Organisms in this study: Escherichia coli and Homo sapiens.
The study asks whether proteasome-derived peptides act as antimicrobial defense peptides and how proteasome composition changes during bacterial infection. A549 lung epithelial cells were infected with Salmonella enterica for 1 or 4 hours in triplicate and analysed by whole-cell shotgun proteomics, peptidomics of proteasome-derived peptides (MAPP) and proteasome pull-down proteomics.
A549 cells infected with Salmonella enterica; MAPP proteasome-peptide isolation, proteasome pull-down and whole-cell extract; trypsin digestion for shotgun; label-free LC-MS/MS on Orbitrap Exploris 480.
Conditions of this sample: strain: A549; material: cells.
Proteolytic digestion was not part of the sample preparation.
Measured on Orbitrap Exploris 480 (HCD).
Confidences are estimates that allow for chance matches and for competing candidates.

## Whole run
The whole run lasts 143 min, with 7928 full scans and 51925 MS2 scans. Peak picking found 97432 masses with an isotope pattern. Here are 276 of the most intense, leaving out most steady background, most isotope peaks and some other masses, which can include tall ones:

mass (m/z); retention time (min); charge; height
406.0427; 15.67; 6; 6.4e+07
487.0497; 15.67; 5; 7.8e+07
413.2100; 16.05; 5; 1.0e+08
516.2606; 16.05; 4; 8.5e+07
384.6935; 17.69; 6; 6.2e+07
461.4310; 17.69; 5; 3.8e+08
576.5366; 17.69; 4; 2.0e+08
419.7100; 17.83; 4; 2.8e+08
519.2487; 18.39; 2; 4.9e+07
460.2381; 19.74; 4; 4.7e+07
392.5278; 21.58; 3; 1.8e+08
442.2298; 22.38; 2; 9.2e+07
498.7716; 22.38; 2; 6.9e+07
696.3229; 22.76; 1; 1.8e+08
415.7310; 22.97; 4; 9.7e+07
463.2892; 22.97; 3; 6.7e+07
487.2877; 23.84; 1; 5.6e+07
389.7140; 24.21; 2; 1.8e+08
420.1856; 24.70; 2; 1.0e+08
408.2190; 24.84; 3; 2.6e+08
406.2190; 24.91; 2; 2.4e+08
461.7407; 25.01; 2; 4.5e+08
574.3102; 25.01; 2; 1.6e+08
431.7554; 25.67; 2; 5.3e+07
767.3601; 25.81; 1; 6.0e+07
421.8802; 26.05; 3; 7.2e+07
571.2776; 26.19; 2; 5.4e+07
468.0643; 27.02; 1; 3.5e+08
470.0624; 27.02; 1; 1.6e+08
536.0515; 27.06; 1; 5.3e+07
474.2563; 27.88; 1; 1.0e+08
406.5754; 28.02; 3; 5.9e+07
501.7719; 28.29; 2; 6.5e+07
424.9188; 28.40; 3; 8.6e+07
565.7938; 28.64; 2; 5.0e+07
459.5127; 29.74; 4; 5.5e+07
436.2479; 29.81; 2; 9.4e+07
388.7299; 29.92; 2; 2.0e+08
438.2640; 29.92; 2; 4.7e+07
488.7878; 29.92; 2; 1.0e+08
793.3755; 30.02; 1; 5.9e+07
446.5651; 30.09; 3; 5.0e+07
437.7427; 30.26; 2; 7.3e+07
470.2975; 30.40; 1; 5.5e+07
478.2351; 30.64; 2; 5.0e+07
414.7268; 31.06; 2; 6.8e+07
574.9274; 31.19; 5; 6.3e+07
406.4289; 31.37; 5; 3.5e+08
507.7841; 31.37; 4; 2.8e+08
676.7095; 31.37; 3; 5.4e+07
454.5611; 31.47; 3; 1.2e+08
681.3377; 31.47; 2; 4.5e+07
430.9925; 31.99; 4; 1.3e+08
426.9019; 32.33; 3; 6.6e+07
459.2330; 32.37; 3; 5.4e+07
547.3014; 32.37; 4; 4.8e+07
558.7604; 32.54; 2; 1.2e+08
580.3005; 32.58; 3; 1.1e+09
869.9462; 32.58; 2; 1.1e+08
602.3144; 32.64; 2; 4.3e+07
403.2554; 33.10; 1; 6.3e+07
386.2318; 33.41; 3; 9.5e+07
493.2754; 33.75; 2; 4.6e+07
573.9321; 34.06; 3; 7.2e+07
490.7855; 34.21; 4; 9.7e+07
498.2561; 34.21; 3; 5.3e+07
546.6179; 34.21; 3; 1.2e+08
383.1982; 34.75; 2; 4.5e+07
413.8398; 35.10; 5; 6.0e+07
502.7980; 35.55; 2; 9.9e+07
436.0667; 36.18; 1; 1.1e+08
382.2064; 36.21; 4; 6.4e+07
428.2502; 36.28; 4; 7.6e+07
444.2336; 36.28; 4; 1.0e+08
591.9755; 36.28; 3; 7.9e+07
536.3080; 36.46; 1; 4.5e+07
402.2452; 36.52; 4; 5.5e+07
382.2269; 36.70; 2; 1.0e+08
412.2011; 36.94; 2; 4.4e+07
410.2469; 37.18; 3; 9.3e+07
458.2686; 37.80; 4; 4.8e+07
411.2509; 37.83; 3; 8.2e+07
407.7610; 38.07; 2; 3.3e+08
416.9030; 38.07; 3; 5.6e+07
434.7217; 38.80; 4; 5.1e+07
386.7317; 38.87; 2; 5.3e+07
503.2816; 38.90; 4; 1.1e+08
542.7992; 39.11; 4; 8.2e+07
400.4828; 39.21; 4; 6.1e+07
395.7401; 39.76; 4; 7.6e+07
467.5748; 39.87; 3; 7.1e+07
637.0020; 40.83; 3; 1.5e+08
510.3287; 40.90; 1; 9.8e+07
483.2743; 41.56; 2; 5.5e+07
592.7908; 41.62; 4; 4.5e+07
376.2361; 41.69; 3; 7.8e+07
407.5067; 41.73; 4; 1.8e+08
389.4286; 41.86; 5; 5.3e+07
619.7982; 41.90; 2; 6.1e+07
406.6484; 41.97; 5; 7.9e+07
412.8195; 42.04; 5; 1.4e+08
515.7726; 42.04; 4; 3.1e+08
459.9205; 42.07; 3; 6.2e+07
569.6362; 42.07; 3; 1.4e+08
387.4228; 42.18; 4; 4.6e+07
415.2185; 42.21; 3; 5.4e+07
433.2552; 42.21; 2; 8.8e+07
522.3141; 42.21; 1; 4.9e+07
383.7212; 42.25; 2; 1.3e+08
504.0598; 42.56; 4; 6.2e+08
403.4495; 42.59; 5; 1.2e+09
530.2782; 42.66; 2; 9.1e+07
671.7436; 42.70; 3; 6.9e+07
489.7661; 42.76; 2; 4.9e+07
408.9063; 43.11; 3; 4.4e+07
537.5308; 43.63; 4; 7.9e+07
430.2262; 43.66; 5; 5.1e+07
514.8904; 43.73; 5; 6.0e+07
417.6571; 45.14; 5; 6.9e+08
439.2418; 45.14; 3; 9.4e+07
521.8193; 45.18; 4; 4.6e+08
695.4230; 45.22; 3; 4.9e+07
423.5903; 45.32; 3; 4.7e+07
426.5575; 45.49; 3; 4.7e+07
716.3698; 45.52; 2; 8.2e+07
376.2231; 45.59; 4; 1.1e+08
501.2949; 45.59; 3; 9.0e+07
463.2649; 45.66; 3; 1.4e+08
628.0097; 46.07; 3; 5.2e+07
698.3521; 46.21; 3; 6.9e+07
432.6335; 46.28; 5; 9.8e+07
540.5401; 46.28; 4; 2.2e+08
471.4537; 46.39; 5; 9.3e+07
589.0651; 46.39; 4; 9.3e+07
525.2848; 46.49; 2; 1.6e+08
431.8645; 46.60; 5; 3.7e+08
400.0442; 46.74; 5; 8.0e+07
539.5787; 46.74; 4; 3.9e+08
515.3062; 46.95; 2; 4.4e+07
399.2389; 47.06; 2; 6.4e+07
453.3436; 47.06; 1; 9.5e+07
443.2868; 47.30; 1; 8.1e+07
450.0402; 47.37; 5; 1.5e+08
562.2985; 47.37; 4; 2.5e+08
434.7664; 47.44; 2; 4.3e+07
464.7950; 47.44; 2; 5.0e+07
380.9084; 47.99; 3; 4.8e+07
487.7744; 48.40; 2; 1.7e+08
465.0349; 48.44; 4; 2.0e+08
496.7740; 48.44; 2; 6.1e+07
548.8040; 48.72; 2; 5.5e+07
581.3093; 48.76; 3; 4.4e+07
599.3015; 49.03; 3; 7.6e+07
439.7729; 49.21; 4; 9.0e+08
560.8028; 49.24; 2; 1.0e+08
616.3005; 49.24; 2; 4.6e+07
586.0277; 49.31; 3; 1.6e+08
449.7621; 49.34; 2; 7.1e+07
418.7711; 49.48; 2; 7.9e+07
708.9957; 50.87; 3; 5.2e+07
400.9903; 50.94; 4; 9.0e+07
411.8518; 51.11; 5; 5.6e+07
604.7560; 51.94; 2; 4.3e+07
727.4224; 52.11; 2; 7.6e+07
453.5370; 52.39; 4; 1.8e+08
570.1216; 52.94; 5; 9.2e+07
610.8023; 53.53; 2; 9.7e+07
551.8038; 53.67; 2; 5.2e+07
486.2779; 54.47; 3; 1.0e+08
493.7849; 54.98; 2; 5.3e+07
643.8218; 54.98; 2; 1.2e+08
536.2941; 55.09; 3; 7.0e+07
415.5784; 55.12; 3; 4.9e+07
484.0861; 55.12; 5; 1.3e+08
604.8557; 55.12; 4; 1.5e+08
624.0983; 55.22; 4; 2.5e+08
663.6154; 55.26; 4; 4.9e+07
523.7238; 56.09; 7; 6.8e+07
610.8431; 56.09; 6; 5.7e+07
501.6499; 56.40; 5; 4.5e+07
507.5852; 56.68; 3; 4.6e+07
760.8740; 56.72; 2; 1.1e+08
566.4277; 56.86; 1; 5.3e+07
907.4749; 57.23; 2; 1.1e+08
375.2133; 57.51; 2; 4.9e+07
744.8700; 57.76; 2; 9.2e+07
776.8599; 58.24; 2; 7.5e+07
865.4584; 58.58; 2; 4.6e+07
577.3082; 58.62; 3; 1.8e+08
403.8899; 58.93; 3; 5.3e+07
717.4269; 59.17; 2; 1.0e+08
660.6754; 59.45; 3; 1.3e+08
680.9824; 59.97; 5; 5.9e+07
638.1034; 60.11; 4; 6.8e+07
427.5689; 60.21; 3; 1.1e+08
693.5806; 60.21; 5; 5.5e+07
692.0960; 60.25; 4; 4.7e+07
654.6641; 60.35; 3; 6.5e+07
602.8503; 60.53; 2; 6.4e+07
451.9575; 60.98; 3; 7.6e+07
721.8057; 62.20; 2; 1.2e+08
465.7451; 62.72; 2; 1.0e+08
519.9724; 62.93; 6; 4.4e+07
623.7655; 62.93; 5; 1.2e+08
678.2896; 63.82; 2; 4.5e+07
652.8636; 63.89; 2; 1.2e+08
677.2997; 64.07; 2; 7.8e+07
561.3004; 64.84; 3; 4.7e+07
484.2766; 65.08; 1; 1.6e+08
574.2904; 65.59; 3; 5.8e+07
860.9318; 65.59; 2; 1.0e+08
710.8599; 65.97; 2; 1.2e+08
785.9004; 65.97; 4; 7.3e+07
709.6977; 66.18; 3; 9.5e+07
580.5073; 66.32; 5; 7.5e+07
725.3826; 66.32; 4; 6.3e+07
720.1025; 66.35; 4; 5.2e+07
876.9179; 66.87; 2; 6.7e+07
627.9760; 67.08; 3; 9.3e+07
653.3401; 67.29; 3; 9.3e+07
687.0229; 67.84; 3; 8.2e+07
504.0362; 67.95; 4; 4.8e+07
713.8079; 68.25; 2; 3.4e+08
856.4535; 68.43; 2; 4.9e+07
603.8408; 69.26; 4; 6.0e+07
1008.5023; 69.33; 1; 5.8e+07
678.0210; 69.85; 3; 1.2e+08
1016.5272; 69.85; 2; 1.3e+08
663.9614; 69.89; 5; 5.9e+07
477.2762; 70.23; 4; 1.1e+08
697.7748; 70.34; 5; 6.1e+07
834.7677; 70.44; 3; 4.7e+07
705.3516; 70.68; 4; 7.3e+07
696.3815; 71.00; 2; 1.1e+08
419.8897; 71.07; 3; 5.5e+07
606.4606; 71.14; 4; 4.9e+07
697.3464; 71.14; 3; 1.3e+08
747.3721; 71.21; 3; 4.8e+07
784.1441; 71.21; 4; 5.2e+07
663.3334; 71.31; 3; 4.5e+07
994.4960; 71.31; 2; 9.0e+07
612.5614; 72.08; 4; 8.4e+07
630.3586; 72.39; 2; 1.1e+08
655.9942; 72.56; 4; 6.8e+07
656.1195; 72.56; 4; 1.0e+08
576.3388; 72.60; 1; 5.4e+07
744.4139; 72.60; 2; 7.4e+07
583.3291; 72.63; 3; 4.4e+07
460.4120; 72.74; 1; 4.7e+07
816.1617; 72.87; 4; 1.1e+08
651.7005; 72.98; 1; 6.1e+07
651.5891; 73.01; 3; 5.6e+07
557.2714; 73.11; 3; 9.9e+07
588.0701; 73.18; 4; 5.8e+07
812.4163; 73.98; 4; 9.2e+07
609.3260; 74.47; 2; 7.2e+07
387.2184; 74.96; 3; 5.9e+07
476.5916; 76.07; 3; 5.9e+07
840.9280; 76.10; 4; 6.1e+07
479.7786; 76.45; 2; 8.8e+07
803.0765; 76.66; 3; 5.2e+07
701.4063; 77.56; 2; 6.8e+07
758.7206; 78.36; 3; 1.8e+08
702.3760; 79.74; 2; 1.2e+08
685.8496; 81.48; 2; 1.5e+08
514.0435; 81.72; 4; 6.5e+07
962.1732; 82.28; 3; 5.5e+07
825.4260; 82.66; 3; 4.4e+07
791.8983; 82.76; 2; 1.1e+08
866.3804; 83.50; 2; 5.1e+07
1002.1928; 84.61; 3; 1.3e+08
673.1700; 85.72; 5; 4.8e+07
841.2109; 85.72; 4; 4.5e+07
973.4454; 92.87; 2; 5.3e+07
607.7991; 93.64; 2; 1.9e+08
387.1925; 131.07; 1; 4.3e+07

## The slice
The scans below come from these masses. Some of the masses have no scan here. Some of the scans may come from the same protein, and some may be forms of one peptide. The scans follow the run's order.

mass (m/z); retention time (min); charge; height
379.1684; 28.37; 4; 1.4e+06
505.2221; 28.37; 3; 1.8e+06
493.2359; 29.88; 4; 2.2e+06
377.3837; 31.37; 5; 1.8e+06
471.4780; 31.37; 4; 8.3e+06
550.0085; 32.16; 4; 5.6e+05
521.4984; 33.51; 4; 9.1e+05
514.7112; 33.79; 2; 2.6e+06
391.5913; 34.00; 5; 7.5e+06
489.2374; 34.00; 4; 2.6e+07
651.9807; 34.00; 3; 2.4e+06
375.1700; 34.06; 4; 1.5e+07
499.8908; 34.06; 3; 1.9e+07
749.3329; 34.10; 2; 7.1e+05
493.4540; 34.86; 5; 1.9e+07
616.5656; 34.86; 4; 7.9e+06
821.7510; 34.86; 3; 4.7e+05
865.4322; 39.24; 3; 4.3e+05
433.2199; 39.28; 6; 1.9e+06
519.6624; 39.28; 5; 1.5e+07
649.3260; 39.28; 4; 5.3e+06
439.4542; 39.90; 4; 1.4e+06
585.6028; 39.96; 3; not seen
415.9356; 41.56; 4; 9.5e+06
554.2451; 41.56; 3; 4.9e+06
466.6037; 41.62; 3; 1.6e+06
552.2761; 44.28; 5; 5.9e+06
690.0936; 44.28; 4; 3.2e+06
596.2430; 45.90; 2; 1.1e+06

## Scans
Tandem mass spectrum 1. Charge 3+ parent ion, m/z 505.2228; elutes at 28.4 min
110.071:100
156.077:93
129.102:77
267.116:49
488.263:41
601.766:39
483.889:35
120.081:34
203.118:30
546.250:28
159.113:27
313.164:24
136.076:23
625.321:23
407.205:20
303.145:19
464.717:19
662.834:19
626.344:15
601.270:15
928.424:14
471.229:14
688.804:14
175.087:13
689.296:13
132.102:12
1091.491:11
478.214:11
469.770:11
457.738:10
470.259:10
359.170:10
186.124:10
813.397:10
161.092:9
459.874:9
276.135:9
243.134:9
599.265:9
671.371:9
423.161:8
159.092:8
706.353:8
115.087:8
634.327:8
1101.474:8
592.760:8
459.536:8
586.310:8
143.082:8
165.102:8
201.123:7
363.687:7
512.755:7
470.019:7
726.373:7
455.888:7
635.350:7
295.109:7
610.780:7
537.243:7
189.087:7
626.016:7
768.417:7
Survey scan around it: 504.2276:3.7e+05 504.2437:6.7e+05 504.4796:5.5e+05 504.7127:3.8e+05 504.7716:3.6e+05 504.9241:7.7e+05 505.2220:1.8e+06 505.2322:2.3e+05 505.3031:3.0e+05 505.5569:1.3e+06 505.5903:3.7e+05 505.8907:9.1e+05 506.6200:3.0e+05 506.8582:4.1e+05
Assignment: M[+15.9949]FQYDSTHGKFH
Match confidence: confident
From: Glyceraldehyde-3-phosphate dehydrogenase (GAPDH, P04406)
Peak annotations: 110.07 immonium H; 120.08 immonium F; 136.08 immonium Y; 156.08 y(1); 161.09 internal ST-CO; 186.12 internal GK; 189.09 internal ST; 267.12 a(2); 276.14 internal FQ; 295.11 b(2); 303.15 y(2); 313.16 y(5)^2; 359.17 b(3)-CH4SO; 363.69 y(6)^2; 407.21 y(7)^2; 464.72 y(8)^2; 471.23 y(4)-NH3; 483.89 precursor-CH4SO^3; 488.26 y(4); 537.24 y(9)-H2O^2; 546.25 y(9)^2; 601.27 y(10)-H2O^2; 601.77 y(10)-NH3^2; 625.32 y(5); 726.37 y(6); 813.40 y(7); 928.42 y(8); 1091.49 y(9)

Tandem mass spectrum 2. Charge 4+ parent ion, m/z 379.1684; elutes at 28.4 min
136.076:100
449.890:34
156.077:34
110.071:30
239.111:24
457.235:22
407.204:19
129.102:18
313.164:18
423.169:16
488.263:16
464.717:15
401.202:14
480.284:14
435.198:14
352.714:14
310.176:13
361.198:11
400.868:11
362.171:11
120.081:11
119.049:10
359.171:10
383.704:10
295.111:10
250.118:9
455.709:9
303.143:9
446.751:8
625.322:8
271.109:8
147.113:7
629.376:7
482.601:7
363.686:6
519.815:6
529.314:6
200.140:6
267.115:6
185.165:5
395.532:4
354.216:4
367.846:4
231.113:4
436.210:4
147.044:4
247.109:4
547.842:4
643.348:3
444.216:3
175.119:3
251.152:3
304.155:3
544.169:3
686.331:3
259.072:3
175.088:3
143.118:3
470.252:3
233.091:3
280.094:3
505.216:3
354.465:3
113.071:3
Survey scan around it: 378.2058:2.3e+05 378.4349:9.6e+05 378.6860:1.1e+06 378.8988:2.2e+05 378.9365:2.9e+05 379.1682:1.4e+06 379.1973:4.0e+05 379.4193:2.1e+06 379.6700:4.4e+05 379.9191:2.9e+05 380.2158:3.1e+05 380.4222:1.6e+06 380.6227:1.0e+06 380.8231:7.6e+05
The same neutral mass as scan 1, in a different charge state and at about the same time. Shared peaks include scan 1's y(1), y(2), y(4), y(5), y(5)^2, y(6)^2, y(7)^2 and y(8)^2.
Assignment: M[+15.9949]FQYDSTHGKFH
Match confidence: confident
From: Glyceraldehyde-3-phosphate dehydrogenase (GAPDH, P04406)
Peak annotations: 110.07 immonium H; 120.08 immonium F; 136.08 immonium Y; 156.08 y(1); 231.11 b(2)-CH4SO; 267.12 a(2); 295.11 b(2); 303.14 y(2); 313.16 y(5)^2; 359.17 b(3)-CH4SO; 363.69 y(6)^2; 407.20 y(7)^2; 423.17 b(3); 455.71 y(8)-H2O^2; 464.72 y(8)^2; 470.25 y(4)-H2O; 488.26 y(4); 625.32 y(5)

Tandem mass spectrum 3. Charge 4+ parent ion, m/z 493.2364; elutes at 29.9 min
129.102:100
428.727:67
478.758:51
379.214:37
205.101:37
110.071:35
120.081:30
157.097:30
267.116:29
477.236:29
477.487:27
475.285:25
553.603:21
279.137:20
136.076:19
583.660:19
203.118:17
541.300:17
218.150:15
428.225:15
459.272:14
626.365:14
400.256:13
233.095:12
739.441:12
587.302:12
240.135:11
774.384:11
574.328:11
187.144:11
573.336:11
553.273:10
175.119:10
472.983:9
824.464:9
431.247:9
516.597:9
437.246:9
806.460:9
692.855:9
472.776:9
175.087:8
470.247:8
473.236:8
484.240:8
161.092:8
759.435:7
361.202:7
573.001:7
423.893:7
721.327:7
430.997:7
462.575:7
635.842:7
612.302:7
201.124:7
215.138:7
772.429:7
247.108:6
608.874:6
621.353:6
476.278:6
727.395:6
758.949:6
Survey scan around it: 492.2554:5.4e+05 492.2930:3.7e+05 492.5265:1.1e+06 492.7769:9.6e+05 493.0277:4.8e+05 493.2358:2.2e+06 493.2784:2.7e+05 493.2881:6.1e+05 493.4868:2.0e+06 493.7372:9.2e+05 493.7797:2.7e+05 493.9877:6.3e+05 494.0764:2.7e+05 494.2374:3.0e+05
Relative to scan 1, the neutral mass is about 456.27 Da heavier. Moved by the same mass, divided by the ion's charge: that scan's y(5)^2 to 541.30 (y(10)^2 here), y(8)^2 to 692.86 (y(13)^2 here), y(9)^2 to 774.38 (y(14)^2 here).
Assignment: M[+15.9949]FQYDSTHGKFHGTVKA
Match confidence: probable
From: Glyceraldehyde-3-phosphate dehydrogenase (GAPDH, P04406)
Peak annotations: 110.07 immonium H; 120.08 immonium F; 136.08 immonium Y; 201.12 y(2)-NH3; 218.15 y(2); 267.12 a(2); 361.20 y(10)^3; 400.26 y(4)-H2O; 423.89 y(12)^3; 472.78 y(9)^2; 475.29 y(5); 477.24 precursor-CH4SO^4; 477.49 precursor-CH4SO^4 isotope; 516.60 y(14)^3; 541.30 y(10)^2; 692.86 y(13)^2; 774.38 y(14)^2

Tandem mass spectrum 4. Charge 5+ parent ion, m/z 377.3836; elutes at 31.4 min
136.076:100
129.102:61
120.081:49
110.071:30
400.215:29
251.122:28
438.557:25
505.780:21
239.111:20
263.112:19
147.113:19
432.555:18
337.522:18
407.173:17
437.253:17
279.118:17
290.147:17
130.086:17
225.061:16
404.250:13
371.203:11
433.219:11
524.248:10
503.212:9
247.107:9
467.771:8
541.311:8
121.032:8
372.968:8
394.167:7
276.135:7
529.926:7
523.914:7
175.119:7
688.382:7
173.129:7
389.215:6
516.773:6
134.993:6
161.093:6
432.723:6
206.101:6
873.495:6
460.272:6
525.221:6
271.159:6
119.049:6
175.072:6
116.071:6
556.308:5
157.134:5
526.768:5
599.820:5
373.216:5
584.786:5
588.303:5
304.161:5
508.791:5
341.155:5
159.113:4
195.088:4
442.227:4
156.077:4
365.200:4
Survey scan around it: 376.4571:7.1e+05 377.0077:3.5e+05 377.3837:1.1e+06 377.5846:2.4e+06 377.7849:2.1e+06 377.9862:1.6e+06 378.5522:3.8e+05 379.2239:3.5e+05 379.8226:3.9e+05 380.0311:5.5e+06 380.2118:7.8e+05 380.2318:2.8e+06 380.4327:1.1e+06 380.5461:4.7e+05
Assignment: MFQYDSTHGKFHGTVK
Match confidence: confident
From: Glyceraldehyde-3-phosphate dehydrogenase (GAPDH, P04406)
Peak annotations: 110.07 immonium H; 120.08 immonium F; 129.10 y(1)-H2O; 130.09 y(1)-NH3; 136.08 immonium Y; 147.11 y(1); 195.09 internal HG; 251.12 a(2); 271.16 y(5)^2; 276.14 internal FQ; 279.12 b(2); 337.52 y(9)^3; 371.20 y(10)^3; 400.22 y(11)^3; 404.25 y(4); 407.17 b(3); 437.25 y(8)^2; 438.56 y(12)^3; 505.78 y(9)^2; 541.31 y(5); 556.31 y(10)^2; 599.82 y(11)^2; 688.38 y(6); 873.50 y(8)

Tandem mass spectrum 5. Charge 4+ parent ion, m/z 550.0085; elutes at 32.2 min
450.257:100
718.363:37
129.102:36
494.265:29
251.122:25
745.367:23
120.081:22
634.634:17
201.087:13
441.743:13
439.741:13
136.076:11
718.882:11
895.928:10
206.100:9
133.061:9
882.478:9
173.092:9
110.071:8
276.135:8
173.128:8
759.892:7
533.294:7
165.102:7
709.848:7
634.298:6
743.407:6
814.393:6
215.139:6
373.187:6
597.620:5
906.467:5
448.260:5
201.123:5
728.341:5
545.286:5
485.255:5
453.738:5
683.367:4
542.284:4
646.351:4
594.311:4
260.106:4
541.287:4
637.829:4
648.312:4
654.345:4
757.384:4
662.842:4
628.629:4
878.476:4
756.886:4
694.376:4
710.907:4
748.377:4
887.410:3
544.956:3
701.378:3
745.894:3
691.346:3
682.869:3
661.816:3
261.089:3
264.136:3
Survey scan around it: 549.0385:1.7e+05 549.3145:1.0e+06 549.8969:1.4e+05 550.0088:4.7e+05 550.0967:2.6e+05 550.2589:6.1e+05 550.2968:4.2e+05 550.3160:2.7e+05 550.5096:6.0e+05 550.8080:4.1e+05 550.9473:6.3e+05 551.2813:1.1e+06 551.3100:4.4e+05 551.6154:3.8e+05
Against scan 4, the neutral mass is about 314.12 Da heavier. Moved by the same mass, divided by the ion's charge: that scan's y(8)^2 to 594.31 (y(11)^2 here), y(9)^2 to 662.84 (y(12)^2 here), y(11)^2 to 756.89 (y(14)^2 here).
Assignment: MFQYDSTHGKFHGTVKAEN
Match confidence: probable
From: Glyceraldehyde-3-phosphate dehydrogenase (GAPDH, P04406)
Peak annotations: 110.07 immonium H; 120.08 immonium F; 133.06 y(1); 136.08 immonium Y; 251.12 a(2); 594.31 y(11)^2; 597.62 y(16)^3; 662.84 y(12)^2; 756.89 y(14)^2; 757.38 y(14)^2 isotope; 814.39 y(15)^2; 887.41 y(16)-NH3^2; 895.93 y(16)^2

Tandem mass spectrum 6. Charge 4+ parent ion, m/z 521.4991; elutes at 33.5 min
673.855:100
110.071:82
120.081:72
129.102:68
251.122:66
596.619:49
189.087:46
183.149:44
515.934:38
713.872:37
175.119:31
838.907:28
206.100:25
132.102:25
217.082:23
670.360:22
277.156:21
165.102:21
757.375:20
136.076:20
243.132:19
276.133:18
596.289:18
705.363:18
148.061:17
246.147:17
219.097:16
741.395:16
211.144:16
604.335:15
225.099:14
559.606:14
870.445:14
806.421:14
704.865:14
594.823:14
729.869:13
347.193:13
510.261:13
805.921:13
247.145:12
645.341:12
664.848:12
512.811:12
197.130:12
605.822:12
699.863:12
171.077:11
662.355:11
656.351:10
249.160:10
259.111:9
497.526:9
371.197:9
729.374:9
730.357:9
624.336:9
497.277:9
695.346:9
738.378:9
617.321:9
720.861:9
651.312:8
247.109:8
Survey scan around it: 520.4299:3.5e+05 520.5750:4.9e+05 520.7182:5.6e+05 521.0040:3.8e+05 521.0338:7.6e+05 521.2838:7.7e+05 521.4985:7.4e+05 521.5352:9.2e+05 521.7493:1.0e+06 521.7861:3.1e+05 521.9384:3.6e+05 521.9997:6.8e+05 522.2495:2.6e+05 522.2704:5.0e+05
Compared with scan 5, this peptide measures about 114.04 Da lighter. Shifted by that mass, divided by the ion's charge: that scan's y(12)^2 to 605.82 (y(11)^2 here), y(14)^2 to 699.86 (y(13)^2 here), y(15)^2 to 757.38 (y(14)^2 here), y(16)^2 to 838.91 (y(15)^2 here), y(16)^3 to 559.61 (y(15)^3 here).
Assignment: MFQYDSTHGKFHGTVKAE
Match confidence: confident
From: Glyceraldehyde-3-phosphate dehydrogenase (GAPDH, P04406)
Peak annotations: 110.07 immonium H; 120.08 immonium F; 136.08 immonium Y; 148.06 y(1); 219.10 y(2); 251.12 a(2); 347.19 y(3); 371.20 y(7)^2; 559.61 y(15)^3; 604.34 y(6); 605.82 y(11)^2; 651.31 y(17)^3; 656.35 y(12)^2; 699.86 y(13)^2; 741.40 y(7); 757.38 y(14)^2; 838.91 y(15)^2; 870.45 y(8)-H2O

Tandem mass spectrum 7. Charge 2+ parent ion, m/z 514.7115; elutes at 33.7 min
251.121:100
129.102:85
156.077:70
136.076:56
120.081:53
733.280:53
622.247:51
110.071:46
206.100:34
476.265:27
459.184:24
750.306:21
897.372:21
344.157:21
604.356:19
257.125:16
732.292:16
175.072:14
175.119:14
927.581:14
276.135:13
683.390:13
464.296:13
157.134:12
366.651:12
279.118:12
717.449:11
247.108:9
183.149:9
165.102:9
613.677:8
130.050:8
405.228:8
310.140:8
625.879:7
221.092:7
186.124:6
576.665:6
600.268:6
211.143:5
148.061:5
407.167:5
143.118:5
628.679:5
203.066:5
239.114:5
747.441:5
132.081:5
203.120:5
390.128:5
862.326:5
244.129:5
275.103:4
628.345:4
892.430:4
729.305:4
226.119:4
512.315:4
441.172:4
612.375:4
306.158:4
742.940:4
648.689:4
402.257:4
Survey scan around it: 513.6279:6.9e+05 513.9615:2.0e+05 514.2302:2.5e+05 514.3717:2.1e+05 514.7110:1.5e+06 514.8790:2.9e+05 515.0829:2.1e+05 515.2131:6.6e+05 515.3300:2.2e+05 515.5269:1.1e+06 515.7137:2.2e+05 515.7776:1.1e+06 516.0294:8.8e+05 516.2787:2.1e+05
Assignment: MFQYDSTH
Match confidence: confident
From: Glyceraldehyde-3-phosphate dehydrogenase (GAPDH, P04406)
Peak annotations: 110.07 immonium H; 120.08 immonium F; 136.08 immonium Y; 156.08 y(1); 221.09 y(4)-H2O^2; 239.11 y(2)-H2O; 251.12 a(2); 257.13 y(2); 276.14 internal FQ; 279.12 b(2); 344.16 y(3); 366.65 y(6)-H2O^2; 441.17 y(4)-H2O; 459.18 y(4); 622.25 y(5); 732.29 y(6)-H2O; 733.28 y(6)-NH3; 750.31 y(6); 897.37 y(7)
Likely also present: DSEDKDKEGKPLLKAVMR/4 at m/z 515.53, with 175.12 y(1); 203.07 b(2); 306.16 y(2); 405.23 y(3); 476.27 y(4); 604.36 y(5); 717.45 y(6); 927.58 y(8)

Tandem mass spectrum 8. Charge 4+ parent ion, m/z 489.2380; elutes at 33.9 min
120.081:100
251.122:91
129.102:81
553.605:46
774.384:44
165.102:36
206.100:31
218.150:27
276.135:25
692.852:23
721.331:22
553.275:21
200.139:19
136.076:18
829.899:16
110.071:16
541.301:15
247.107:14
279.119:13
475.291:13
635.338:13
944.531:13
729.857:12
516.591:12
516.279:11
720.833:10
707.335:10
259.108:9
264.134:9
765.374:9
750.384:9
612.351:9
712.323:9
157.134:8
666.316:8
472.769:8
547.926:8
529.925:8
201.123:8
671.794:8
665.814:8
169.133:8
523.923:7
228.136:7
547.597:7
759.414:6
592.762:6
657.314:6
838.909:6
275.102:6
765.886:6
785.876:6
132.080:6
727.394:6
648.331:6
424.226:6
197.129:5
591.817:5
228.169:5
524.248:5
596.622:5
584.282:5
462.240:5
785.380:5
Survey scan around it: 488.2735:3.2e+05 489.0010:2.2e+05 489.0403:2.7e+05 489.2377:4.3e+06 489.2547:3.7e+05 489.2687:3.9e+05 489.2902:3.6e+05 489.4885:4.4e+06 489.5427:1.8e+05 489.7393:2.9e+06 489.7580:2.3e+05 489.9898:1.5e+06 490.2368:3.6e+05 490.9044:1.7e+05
Against scan 3, this peptide measures about 15.99 Da lighter. The peaks in common include that scan's y(2), y(5), y(9)^2, y(10)^2, y(13)^2, y(14)^2 and y(14)^3.
Assignment: MFQYDSTHGKFHGTVKA
Match confidence: confident
From: Glyceraldehyde-3-phosphate dehydrogenase (GAPDH, P04406)
Peak annotations: 110.07 immonium H; 120.08 immonium F; 136.08 immonium Y; 200.14 y(2)-H2O; 201.12 y(2)-NH3; 218.15 y(2); 228.17 internal VK; 251.12 a(2); 276.14 internal FQ; 279.12 b(2); 462.24 y(13)^3; 472.77 y(9)^2; 475.29 y(5); 516.59 y(14)^3; 541.30 y(10)^2; 591.82 y(11)^2; 612.35 y(6); 635.34 y(12)^2; 671.79 b(11)^2; 692.85 y(13)^2; 759.41 y(7); 765.37 y(14)-H2O^2; 774.38 y(14)^2; 829.90 y(15)-NH3^2; 944.53 y(9)

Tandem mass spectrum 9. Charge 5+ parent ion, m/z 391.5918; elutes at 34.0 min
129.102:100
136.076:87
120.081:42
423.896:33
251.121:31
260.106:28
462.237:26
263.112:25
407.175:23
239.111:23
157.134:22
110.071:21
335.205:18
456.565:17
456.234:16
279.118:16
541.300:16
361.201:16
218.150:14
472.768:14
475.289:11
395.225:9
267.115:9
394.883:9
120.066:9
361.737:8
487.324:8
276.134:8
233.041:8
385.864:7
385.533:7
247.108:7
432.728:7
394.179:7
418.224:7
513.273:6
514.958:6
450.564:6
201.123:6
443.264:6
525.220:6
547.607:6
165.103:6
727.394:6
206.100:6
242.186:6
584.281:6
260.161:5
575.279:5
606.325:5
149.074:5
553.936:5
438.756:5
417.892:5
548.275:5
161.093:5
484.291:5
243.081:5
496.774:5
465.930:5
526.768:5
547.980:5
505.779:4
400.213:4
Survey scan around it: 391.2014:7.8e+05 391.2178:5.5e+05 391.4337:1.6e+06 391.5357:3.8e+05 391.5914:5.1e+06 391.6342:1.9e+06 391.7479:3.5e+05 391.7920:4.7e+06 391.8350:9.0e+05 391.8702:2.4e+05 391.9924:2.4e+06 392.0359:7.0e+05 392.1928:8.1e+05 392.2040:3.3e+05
Same neutral mass as scan 8, in a different charge state and at about the same time. The peaks in common include scan 8's b(2), y(2), y(5), y(9)^2, y(10)^2 and y(13)^3.
Assignment: MFQYDSTHGKFHGTVKA
Match confidence: confident
From: Glyceraldehyde-3-phosphate dehydrogenase (GAPDH, P04406)
Peak annotations: 110.07 immonium H; 120.08 immonium F; 136.08 immonium Y; 201.12 y(2)-NH3; 218.15 y(2); 251.12 a(2); 276.13 internal FQ; 279.12 b(2); 361.20 y(10)^3; 394.88 y(11)^3; 407.18 b(3); 423.90 y(12)^3; 462.24 y(13)^3; 472.77 y(9)^2; 475.29 y(5); 541.30 y(10)^2

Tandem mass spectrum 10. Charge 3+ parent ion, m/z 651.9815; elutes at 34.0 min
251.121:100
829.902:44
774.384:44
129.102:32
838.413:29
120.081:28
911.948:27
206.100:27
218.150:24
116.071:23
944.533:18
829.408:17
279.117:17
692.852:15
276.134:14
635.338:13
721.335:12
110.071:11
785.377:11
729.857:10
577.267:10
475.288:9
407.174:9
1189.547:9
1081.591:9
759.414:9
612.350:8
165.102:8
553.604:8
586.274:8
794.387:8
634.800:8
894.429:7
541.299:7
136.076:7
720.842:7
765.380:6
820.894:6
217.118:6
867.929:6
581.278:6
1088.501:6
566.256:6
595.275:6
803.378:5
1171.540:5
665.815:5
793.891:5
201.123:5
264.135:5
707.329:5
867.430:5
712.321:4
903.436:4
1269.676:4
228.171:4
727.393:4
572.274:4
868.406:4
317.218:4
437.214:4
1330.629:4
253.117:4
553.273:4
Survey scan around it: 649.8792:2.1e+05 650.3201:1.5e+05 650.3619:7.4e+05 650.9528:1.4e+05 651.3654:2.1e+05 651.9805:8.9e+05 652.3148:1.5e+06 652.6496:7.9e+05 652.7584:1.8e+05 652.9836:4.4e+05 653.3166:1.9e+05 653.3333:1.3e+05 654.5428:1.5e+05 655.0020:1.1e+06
Same neutral mass as scan 9, at another charge and at about the same time. The peaks in common include scan 9's b(2), b(3), y(2), y(5) and y(10)^2.
Assignment: MFQYDSTHGKFHGTVKA
Match confidence: confident
From: Glyceraldehyde-3-phosphate dehydrogenase (GAPDH, P04406)
Peak annotations: 110.07 immonium H; 120.08 immonium F; 136.08 immonium Y; 201.12 y(2)-NH3; 218.15 y(2); 228.17 internal VK; 251.12 a(2); 276.13 internal FQ; 279.12 b(2); 317.22 y(3); 407.17 b(3); 475.29 y(5); 541.30 y(10)^2; 612.35 y(6); 635.34 y(12)^2; 692.85 y(13)^2; 759.41 y(7); 765.38 y(14)-H2O^2; 774.38 y(14)^2; 829.41 y(15)-H2O^2; 829.90 y(15)-NH3^2; 838.41 y(15)^2; 903.44 y(16)-NH3^2; 911.95 y(16)^2; 944.53 y(9); 1081.59 y(10); 1269.68 y(12)

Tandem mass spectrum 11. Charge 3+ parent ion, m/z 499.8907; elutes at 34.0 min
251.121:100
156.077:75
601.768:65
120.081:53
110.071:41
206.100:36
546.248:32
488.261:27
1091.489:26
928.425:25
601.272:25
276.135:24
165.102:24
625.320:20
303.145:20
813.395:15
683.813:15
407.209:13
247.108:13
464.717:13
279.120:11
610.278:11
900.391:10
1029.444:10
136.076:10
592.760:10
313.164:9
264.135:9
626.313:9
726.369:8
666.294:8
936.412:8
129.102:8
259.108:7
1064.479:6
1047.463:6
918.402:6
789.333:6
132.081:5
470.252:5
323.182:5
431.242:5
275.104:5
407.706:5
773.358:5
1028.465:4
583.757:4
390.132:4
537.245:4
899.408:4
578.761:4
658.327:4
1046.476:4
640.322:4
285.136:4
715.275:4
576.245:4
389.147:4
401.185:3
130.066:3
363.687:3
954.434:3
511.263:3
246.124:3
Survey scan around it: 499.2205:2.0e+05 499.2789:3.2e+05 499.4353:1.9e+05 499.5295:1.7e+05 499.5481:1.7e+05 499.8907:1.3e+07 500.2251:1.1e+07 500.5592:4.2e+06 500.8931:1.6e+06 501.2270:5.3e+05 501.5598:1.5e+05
Relative to scan 2, this peptide measures about 15.99 Da lighter. The peaks in common include scan 2's y(1), y(2), y(4), y(5), y(5)^2, y(6)^2 and y(8)^2. Moved by the same mass: scan 2's b(2) to 279.12.
Assignment: MFQYDSTHGKFH
Match confidence: confident
From: Glyceraldehyde-3-phosphate dehydrogenase (GAPDH, P04406)
Peak annotations: 110.07 immonium H; 120.08 immonium F; 136.08 immonium Y; 156.08 y(1); 251.12 a(2); 276.14 internal FQ; 279.12 b(2); 285.14 y(2)-H2O; 303.15 y(2); 313.16 y(5)^2; 323.18 internal HGK; 363.69 y(6)^2; 431.24 y(3); 464.72 y(8)^2; 470.25 y(4)-H2O; 488.26 y(4); 537.25 y(9)-H2O^2; 546.25 y(9)^2; 601.27 y(10)-H2O^2; 601.77 y(10)-NH3^2; 610.28 y(10)^2; 625.32 y(5); 683.81 y(11)^2; 726.37 y(6); 813.40 y(7); 928.43 y(8); 1091.49 y(9)

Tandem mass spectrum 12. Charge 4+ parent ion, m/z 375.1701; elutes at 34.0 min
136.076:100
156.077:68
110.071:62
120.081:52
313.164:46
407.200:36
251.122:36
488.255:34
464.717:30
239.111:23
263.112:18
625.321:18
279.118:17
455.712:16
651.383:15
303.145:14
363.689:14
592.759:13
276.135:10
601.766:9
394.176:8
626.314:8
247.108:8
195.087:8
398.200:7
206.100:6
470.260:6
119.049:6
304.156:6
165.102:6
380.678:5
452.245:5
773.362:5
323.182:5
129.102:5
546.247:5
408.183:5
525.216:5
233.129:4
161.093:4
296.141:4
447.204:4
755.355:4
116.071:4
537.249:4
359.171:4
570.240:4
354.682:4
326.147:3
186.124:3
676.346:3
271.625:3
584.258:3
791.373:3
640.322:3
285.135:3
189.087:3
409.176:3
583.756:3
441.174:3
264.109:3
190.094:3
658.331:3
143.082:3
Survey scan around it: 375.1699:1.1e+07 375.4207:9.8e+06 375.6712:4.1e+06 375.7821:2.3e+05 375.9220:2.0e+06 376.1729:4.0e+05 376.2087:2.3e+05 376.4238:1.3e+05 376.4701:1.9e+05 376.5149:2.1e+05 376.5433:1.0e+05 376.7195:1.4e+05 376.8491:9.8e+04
The same neutral mass as scan 11, at another charge and at about the same time. Recurring here: that scan's y(1), y(2), y(4), y(5), y(5)^2, y(6)^2, y(8)^2 and y(9)^2.
Assignment: MFQYDSTHGKFH
Match confidence: confident
From: Glyceraldehyde-3-phosphate dehydrogenase (GAPDH, P04406)
Peak annotations: 110.07 immonium H; 120.08 immonium F; 136.08 immonium Y; 156.08 y(1); 161.09 internal ST-CO; 186.12 internal GK; 189.09 internal ST; 195.09 internal HG; 251.12 a(2); 276.14 internal FQ; 279.12 b(2); 285.14 y(2)-H2O; 303.15 y(2); 313.16 y(5)^2; 323.18 internal HGK; 326.15 internal STH; 354.68 y(6)-H2O^2; 363.69 y(6)^2; 398.20 y(7)-H2O^2; 407.20 y(7)^2; 441.17 internal DSTH; 455.71 y(8)-H2O^2; 464.72 y(8)^2; 488.26 y(4); 525.22 b(9)-H2O^2; 537.25 y(9)-H2O^2; 546.25 y(9)^2; 570.24 b(4); 601.77 y(10)-NH3^2; 625.32 y(5)

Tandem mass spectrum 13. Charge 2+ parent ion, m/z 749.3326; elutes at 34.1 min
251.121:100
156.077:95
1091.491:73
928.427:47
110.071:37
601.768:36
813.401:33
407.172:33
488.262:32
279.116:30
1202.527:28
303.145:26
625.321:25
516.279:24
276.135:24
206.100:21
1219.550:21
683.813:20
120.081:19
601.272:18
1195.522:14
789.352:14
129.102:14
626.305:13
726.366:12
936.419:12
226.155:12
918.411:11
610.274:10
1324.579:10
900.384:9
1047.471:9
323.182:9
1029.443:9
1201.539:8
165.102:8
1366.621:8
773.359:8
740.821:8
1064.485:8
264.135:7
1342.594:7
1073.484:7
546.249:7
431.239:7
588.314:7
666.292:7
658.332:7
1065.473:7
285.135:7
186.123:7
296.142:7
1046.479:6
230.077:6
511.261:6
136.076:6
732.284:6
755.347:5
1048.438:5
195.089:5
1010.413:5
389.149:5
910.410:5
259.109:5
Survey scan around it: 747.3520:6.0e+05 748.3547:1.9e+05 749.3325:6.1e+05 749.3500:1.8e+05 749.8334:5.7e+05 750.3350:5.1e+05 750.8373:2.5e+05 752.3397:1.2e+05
The same neutral mass as scan 11, at another charge and at about the same time. Recurring here: that scan's y(5), y(6), y(7), y(8), y(9), y(9)^2, y(10)^2 and y(11)^2.
Assignment: MFQYDSTHGKFH
Match confidence: confident
From: Glyceraldehyde-3-phosphate dehydrogenase (GAPDH, P04406)
Peak annotations: 110.07 immonium H; 120.08 immonium F; 136.08 immonium Y; 156.08 y(1); 186.12 internal GK; 195.09 internal HG; 251.12 a(2); 276.14 internal FQ; 279.12 b(2); 285.14 y(2)-H2O; 303.15 y(2); 323.18 internal HGK; 407.17 b(3); 431.24 y(3); 488.26 y(4); 546.25 y(9)^2; 601.27 y(10)-H2O^2; 601.77 y(10)-NH3^2; 610.27 y(10)^2; 625.32 y(5); 683.81 y(11)^2; 726.37 y(6); 740.82 precursor-NH3^2; 813.40 y(7); 910.41 y(8)-H2O; 928.43 y(8); 1010.41 b(8); 1073.48 y(9)-H2O; 1091.49 y(9); 1195.52 b(10); 1201.54 y(10)-H2O; 1202.53 y(10)-NH3; 1219.55 y(10); 1324.58 b(11)-H2O; 1342.59 b(11); 1366.62 y(11)

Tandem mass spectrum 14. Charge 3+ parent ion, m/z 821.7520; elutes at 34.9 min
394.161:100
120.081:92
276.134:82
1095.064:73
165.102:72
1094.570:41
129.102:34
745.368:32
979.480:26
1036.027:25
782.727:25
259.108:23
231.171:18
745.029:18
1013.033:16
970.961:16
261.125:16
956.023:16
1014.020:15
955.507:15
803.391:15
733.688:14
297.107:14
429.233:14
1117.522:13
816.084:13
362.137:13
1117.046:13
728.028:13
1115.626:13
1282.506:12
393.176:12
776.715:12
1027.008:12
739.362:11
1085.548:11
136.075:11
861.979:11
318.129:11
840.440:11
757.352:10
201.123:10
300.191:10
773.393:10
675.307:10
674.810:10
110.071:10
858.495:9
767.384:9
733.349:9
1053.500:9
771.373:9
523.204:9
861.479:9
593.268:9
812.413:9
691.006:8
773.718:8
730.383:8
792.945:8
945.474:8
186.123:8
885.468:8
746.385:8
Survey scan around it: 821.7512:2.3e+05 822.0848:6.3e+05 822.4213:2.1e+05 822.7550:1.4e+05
Assignment: FQYDSTHGKFHGTVKAENGKLV
Match confidence: probable
From: Glyceraldehyde-3-phosphate dehydrogenase (GAPDH, P04406)
Peak annotations: 110.07 immonium H; 120.08 immonium F; 136.08 immonium Y; 231.17 y(2); 259.11 b(2)-NH3; 276.13 b(2); 674.81 b(11)^2; 675.31 b(11)^2 isotope; 792.95 y(15)^2; 803.39 b(14)^2; 816.08 precursor-NH3^3; 858.50 y(8); 861.48 y(16)^2; 861.98 y(16)^2 isotope; 955.51 y(18)^2; 1013.03 y(19)^2; 1085.55 y(20)-H2O^2; 1094.57 y(20)^2; 1095.06 y(20)^2 isotope; 1115.63 y(11); 1117.05 b(20)^2

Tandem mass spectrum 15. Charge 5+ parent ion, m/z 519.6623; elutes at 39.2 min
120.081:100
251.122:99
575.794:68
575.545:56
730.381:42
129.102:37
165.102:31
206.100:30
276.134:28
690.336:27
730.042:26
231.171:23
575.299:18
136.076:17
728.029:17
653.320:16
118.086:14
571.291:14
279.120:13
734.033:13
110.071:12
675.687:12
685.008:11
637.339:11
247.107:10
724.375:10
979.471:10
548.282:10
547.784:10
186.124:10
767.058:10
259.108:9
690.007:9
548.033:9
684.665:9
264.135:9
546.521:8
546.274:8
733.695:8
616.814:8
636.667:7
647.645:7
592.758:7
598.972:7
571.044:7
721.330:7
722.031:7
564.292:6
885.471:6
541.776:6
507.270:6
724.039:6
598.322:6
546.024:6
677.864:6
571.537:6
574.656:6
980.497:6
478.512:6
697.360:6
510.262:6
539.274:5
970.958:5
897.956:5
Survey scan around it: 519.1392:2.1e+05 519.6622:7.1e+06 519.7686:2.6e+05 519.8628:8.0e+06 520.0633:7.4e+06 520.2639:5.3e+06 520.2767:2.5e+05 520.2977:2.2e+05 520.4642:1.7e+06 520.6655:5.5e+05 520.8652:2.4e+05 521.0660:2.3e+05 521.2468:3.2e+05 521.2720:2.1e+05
Compared with scan 8, the neutral mass is about 640.35 Da heavier. The peaks in common include scan 8's b(2). Shifted by that mass, divided by the ion's charge: that scan's y(13)^3 to 675.69 (y(19)^3 here), y(14)^3 to 730.04 (y(20)^3 here).
Assignment: MFQYDSTHGKFHGTVKAENGKLV
Match confidence: probable
From: Glyceraldehyde-3-phosphate dehydrogenase (GAPDH, P04406)
Peak annotations: 110.07 immonium H; 118.09 y(1); 120.08 immonium F; 136.08 immonium Y; 231.17 y(2); 251.12 a(2); 279.12 b(2); 574.66 y(16)^3; 637.34 y(18)^3; 675.69 y(19)^3; 730.04 y(20)^3; 730.38 y(20)^3 isotope

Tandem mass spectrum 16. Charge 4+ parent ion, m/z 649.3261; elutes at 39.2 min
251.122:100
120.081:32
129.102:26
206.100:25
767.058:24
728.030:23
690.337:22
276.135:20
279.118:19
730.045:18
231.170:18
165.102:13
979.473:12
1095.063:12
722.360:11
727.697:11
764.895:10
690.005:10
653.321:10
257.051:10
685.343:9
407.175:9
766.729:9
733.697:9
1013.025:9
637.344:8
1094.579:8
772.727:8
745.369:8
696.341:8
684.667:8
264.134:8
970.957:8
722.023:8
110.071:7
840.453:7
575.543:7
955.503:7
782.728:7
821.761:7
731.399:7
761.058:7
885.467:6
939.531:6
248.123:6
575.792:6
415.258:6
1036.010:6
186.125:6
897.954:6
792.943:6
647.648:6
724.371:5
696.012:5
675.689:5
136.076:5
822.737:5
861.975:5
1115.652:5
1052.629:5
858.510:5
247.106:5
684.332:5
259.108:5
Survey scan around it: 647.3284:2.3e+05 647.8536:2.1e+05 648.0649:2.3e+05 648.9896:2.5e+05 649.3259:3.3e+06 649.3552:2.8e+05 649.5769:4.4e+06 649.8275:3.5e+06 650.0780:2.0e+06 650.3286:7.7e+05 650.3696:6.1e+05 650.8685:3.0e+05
Same neutral mass as scan 15, at another charge and at about the same time. The peaks in common include scan 15's b(2), y(2), y(18)^3, y(19)^3 and y(20)^3.
Assignment: MFQYDSTHGKFHGTVKAENGKLV
Match confidence: probable
From: Glyceraldehyde-3-phosphate dehydrogenase (GAPDH, P04406)
Peak annotations: 110.07 immonium H; 120.08 immonium F; 136.08 immonium Y; 231.17 y(2); 251.12 a(2); 279.12 b(2); 407.18 b(3); 637.34 y(18)^3; 675.69 y(19)^3; 730.05 y(20)^3; 772.73 y(21)^3; 792.94 y(15)^2; 821.76 y(22)^3; 858.51 y(8); 955.50 y(18)^2; 1013.03 y(19)^2; 1094.58 y(20)^2; 1115.65 y(11)

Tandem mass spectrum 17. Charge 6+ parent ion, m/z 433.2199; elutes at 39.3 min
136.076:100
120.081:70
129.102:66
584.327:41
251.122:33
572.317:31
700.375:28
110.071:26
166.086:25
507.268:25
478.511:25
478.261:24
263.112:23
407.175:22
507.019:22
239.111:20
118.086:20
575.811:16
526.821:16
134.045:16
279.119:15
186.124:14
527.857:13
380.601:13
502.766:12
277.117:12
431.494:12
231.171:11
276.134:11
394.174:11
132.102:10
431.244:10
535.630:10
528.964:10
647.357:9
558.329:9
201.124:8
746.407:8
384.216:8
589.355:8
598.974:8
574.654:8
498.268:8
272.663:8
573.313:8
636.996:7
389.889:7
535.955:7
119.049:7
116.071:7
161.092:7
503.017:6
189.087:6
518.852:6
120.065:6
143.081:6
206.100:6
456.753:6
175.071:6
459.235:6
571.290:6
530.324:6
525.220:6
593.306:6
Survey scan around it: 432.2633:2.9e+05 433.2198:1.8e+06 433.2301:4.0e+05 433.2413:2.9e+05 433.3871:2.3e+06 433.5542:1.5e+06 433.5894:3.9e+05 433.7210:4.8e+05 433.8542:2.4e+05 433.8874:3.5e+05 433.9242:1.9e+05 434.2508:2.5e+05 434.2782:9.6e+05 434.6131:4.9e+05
Same neutral mass as scan 16, at another charge and at about the same time. The peaks in common include scan 16's b(2), b(3) and y(2).
Assignment: MFQYDSTHGKFHGTVKAENGKLV
Match confidence: probable
From: Glyceraldehyde-3-phosphate dehydrogenase (GAPDH, P04406)
Peak annotations: 110.07 immonium H; 118.09 y(1); 120.08 immonium F; 136.08 immonium Y; 231.17 y(2); 251.12 a(2); 279.12 b(2); 407.18 b(3); 525.22 b(9)-H2O^2; 528.96 y(15)^3; 530.32 y(5); 558.33 y(11)^2; 574.65 y(16)^3; 700.38 y(13)^2

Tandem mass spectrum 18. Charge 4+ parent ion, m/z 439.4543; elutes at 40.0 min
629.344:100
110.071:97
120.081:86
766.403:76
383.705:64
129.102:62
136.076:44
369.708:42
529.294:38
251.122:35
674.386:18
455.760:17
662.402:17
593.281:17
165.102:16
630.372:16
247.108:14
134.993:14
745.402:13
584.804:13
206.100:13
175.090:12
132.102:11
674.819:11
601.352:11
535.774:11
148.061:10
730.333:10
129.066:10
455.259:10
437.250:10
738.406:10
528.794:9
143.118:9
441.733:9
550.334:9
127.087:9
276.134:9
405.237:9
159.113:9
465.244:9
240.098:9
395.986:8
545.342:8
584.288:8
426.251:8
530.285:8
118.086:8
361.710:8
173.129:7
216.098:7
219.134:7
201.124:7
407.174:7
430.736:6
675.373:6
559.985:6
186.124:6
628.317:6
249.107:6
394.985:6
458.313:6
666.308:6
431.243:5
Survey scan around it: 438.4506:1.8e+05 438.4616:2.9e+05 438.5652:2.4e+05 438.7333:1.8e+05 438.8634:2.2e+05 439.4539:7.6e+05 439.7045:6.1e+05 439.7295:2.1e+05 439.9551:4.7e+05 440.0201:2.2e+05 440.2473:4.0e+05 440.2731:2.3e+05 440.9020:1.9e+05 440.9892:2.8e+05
Against scan 4, this peptide measures about 128.09 Da lighter. Recurring here: scan 4's b(3). Moved by the same mass, divided by the ion's charge: scan 4's y(8) to 745.40 (y(7) here), y(9)^2 to 441.73 (y(8)^2 here), y(11)^2 to 535.77 (y(10)^2 here).
Assignment: MFQYDSTHGKFHGTV
Match confidence: confident
From: Glyceraldehyde-3-phosphate dehydrogenase (GAPDH, P04406)
Peak annotations: 110.07 immonium H; 118.09 y(1); 120.08 immonium F; 136.08 immonium Y; 201.12 y(2)-H2O; 219.13 y(2); 251.12 a(2); 407.17 b(3); 441.73 y(8)^2; 535.77 y(10)^2; 584.29 y(11)-H2O^2; 593.28 y(11)^2; 666.31 y(12)-NH3^2; 674.82 y(12)^2; 730.33 y(13)-NH3^2; 745.40 y(7)

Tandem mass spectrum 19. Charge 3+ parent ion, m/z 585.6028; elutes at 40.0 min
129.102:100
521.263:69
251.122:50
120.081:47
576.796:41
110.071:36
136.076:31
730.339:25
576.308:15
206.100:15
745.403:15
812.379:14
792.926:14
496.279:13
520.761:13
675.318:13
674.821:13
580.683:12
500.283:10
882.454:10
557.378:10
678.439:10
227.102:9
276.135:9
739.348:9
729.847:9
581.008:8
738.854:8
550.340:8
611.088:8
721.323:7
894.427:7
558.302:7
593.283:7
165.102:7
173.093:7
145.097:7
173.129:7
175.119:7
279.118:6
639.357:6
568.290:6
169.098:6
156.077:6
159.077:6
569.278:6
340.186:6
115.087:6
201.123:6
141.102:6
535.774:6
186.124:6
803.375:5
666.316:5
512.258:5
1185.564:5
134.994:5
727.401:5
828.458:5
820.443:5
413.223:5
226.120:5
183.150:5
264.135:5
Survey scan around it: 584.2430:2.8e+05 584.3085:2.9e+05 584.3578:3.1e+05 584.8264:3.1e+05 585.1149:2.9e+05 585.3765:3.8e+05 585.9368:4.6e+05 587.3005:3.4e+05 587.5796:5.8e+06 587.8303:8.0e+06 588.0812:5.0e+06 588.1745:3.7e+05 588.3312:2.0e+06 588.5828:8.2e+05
The same neutral mass as scan 18, at another charge and at about the same time. The peaks in common include that scan's y(7), y(10)^2, y(11)^2 and y(12)^2.
Assignment: MFQYDSTHGKFHGTV
Match confidence: confident
From: Glyceraldehyde-3-phosphate dehydrogenase (GAPDH, P04406)
Peak annotations: 110.07 immonium H; 120.08 immonium F; 136.08 immonium Y; 201.12 y(2)-H2O; 251.12 a(2); 279.12 b(2); 413.22 y(4); 535.77 y(10)^2; 593.28 y(11)^2; 666.32 y(12)-NH3^2; 674.82 y(12)^2; 675.32 y(12)^2 isotope; 727.40 y(7)-H2O; 729.85 y(13)-H2O^2; 730.34 y(13)-NH3^2; 738.85 y(13)^2; 745.40 y(7); 803.38 y(14)-H2O^2; 812.38 y(14)^2; 882.45 y(8); 1185.56 y(11)

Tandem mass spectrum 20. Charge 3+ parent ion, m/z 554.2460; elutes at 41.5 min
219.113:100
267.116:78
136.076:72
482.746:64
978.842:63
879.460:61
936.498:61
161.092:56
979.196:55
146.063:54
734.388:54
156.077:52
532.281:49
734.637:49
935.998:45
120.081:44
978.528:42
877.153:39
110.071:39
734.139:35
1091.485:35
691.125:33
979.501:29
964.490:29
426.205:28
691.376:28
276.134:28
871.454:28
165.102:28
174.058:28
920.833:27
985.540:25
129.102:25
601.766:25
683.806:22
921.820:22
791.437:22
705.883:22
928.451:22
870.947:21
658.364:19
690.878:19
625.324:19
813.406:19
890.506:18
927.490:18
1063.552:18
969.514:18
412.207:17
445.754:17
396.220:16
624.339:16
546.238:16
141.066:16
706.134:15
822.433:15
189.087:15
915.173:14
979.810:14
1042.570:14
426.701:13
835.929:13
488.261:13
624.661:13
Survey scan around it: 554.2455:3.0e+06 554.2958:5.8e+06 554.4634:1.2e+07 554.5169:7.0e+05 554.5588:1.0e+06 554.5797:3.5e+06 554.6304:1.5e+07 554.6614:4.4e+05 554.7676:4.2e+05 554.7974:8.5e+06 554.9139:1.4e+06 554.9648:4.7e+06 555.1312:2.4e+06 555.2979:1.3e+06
Compared with scan 12, this peptide measures about 163.06 Da heavier. Recurring here: scan 12's y(1), y(4), y(5) and y(9)^2.
Assignment: YMFQYDSTHGKFH
Match confidence: confident
From: Glyceraldehyde-3-phosphate dehydrogenase (GAPDH, P04406)
Peak annotations: 110.07 immonium H; 120.08 immonium F; 136.08 immonium Y; 156.08 y(1); 267.12 a(2); 488.26 y(4); 546.24 y(9)^2; 601.77 y(10)-NH3^2; 625.32 y(5); 683.81 y(11)^2; 813.41 y(7); 1091.49 y(9)

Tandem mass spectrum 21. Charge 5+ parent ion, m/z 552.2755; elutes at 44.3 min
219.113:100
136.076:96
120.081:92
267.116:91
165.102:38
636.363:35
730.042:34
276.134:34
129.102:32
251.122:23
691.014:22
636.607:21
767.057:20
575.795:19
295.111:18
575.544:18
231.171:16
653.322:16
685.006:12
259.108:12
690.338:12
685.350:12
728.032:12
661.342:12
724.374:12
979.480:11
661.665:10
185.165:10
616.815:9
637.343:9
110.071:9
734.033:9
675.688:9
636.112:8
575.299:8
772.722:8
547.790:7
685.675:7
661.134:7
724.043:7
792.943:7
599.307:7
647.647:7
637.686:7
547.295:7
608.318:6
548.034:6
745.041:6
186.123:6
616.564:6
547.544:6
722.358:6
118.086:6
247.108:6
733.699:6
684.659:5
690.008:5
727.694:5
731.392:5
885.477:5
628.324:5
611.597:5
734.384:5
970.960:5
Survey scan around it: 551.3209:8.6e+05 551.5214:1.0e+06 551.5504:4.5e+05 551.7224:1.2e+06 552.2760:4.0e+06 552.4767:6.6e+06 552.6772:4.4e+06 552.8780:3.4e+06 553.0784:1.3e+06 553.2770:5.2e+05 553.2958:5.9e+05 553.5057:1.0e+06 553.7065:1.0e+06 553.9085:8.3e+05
Against scan 16, this peptide measures about 163.07 Da heavier. Shared peaks include scan 16's y(2), y(15)^2, y(18)^3, y(19)^3, y(20)^3 and y(21)^3.
Assignment: YMFQYDSTHGKFHGTVKAENGKLV
Match confidence: probable
From: Glyceraldehyde-3-phosphate dehydrogenase (GAPDH, P04406)
Peak annotations: 110.07 immonium H; 118.09 y(1); 120.08 immonium F; 136.08 immonium Y; 231.17 y(2); 267.12 a(2); 295.11 b(2); 637.34 y(18)^3; 675.69 y(19)^3; 730.04 y(20)^3; 772.72 y(21)^3; 792.94 y(15)^2

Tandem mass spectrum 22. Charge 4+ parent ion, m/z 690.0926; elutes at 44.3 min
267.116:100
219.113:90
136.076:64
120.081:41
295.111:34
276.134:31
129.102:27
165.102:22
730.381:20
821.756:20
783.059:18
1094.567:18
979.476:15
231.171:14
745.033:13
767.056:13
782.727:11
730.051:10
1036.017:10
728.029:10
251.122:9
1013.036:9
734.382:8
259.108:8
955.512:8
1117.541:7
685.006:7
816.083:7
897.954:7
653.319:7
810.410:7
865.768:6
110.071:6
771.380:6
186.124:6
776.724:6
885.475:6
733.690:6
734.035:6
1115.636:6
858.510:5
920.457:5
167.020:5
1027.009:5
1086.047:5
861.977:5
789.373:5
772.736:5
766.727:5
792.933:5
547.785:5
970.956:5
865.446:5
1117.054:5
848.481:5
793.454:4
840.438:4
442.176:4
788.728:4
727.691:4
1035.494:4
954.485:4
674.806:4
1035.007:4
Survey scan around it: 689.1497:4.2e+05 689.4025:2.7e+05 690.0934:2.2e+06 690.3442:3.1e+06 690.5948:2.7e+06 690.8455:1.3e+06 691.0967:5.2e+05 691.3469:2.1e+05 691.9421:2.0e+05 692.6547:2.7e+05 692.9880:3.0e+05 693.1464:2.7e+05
The same neutral mass as scan 21, in a different charge state and at about the same time. The peaks in common include that scan's b(2), y(2), y(15)^2, y(20)^3 and y(21)^3.
Assignment: YMFQYDSTHGKFHGTVKAENGKLV
Match confidence: probable
From: Glyceraldehyde-3-phosphate dehydrogenase (GAPDH, P04406)
Peak annotations: 110.07 immonium H; 120.08 immonium F; 136.08 immonium Y; 186.12 internal GK; 231.17 y(2); 267.12 a(2); 276.13 internal FQ; 295.11 b(2); 442.18 b(3); 730.05 y(20)^3; 730.38 y(20)^3 isotope; 772.74 y(21)^3; 792.93 y(15)^2; 821.76 y(22)^3; 858.51 y(8); 865.45 y(23)^3; 955.51 y(18)^2; 1013.04 y(19)^2; 1086.05 y(20)-NH3^2; 1094.57 y(20)^2; 1115.64 y(11)

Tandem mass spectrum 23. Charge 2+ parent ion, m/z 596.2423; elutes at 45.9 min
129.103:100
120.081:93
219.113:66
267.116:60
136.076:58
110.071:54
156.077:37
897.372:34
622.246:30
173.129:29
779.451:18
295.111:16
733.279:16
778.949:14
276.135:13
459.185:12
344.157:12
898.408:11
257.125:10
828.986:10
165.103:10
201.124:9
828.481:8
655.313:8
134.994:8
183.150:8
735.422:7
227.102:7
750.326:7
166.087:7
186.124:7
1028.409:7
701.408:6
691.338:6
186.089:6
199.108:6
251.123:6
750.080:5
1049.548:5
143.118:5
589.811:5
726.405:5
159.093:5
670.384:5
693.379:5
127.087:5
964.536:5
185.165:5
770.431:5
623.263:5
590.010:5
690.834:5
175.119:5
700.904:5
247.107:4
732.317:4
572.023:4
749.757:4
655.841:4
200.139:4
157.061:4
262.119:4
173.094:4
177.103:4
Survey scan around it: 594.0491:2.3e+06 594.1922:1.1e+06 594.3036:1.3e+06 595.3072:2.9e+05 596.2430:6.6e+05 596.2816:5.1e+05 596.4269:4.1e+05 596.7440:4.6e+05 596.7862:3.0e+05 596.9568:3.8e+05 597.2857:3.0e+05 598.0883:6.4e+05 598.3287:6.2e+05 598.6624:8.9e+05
Against scan 7, the neutral mass is about 163.06 Da heavier. The peaks in common include that scan's y(1), y(2), y(3), y(4), y(5) and y(7).
Assignment: YMFQYDSTH
Match confidence: confident
From: Glyceraldehyde-3-phosphate dehydrogenase (GAPDH, P04406)
Peak annotations: 110.07 immonium H; 120.08 immonium F; 136.08 immonium Y; 156.08 y(1); 257.13 y(2); 267.12 a(2); 276.14 internal FQ; 295.11 b(2); 344.16 y(3); 459.19 y(4); 622.25 y(5); 733.28 y(6)-NH3; 897.37 y(7); 1028.41 y(8)

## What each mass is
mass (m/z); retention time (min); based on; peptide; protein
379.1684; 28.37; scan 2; M[+15.9949]FQYDSTHGKFH; GAPDH
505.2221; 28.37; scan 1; M[+15.9949]FQYDSTHGKFH; GAPDH
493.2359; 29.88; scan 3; M[+15.9949]FQYDSTHGKFHGTVKA; GAPDH
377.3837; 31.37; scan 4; MFQYDSTHGKFHGTVK; GAPDH
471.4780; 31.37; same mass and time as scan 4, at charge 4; MFQYDSTHGKFHGTVK; GAPDH
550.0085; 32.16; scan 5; MFQYDSTHGKFHGTVKAEN; GAPDH
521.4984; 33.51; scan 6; MFQYDSTHGKFHGTVKAE; GAPDH
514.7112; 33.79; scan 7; MFQYDSTH; GAPDH
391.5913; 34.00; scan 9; MFQYDSTHGKFHGTVKA; GAPDH
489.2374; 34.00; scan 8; MFQYDSTHGKFHGTVKA; GAPDH
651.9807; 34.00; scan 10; MFQYDSTHGKFHGTVKA; GAPDH
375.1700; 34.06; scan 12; MFQYDSTHGKFH; GAPDH
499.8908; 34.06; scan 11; MFQYDSTHGKFH; GAPDH
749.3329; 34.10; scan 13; MFQYDSTHGKFH; GAPDH
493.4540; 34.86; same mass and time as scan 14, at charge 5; FQYDSTHGKFHGTVKAENGKLV; GAPDH
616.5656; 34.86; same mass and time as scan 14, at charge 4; FQYDSTHGKFHGTVKAENGKLV; GAPDH
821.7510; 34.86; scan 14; FQYDSTHGKFHGTVKAENGKLV; GAPDH
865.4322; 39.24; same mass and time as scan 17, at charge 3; MFQYDSTHGKFHGTVKAENGKLV; GAPDH
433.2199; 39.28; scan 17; MFQYDSTHGKFHGTVKAENGKLV; GAPDH
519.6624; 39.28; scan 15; MFQYDSTHGKFHGTVKAENGKLV; GAPDH
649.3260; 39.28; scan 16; MFQYDSTHGKFHGTVKAENGKLV; GAPDH
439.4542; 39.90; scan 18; MFQYDSTHGKFHGTV; GAPDH
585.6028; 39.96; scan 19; MFQYDSTHGKFHGTV; GAPDH
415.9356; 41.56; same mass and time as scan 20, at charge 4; YMFQYDSTHGKFH; GAPDH
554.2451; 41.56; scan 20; YMFQYDSTHGKFH; GAPDH
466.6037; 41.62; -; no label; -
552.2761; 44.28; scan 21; YMFQYDSTHGKFHGTVKAENGKLV; GAPDH
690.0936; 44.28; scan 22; YMFQYDSTHGKFHGTVKAENGKLV; GAPDH
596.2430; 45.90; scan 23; YMFQYDSTH; GAPDH

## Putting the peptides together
- Scans 1, 2, 3, 4, 5, 6, 7, 8, 9, 10, 11, 12, 13, 14, 15, 16, 17, 18, 19, 20, 21, 22 and 23: 12 peptides of Glyceraldehyde-3-phosphate dehydrogenase (GAPDH, P04406). These scans cover residues 45-68 of its 335 residues.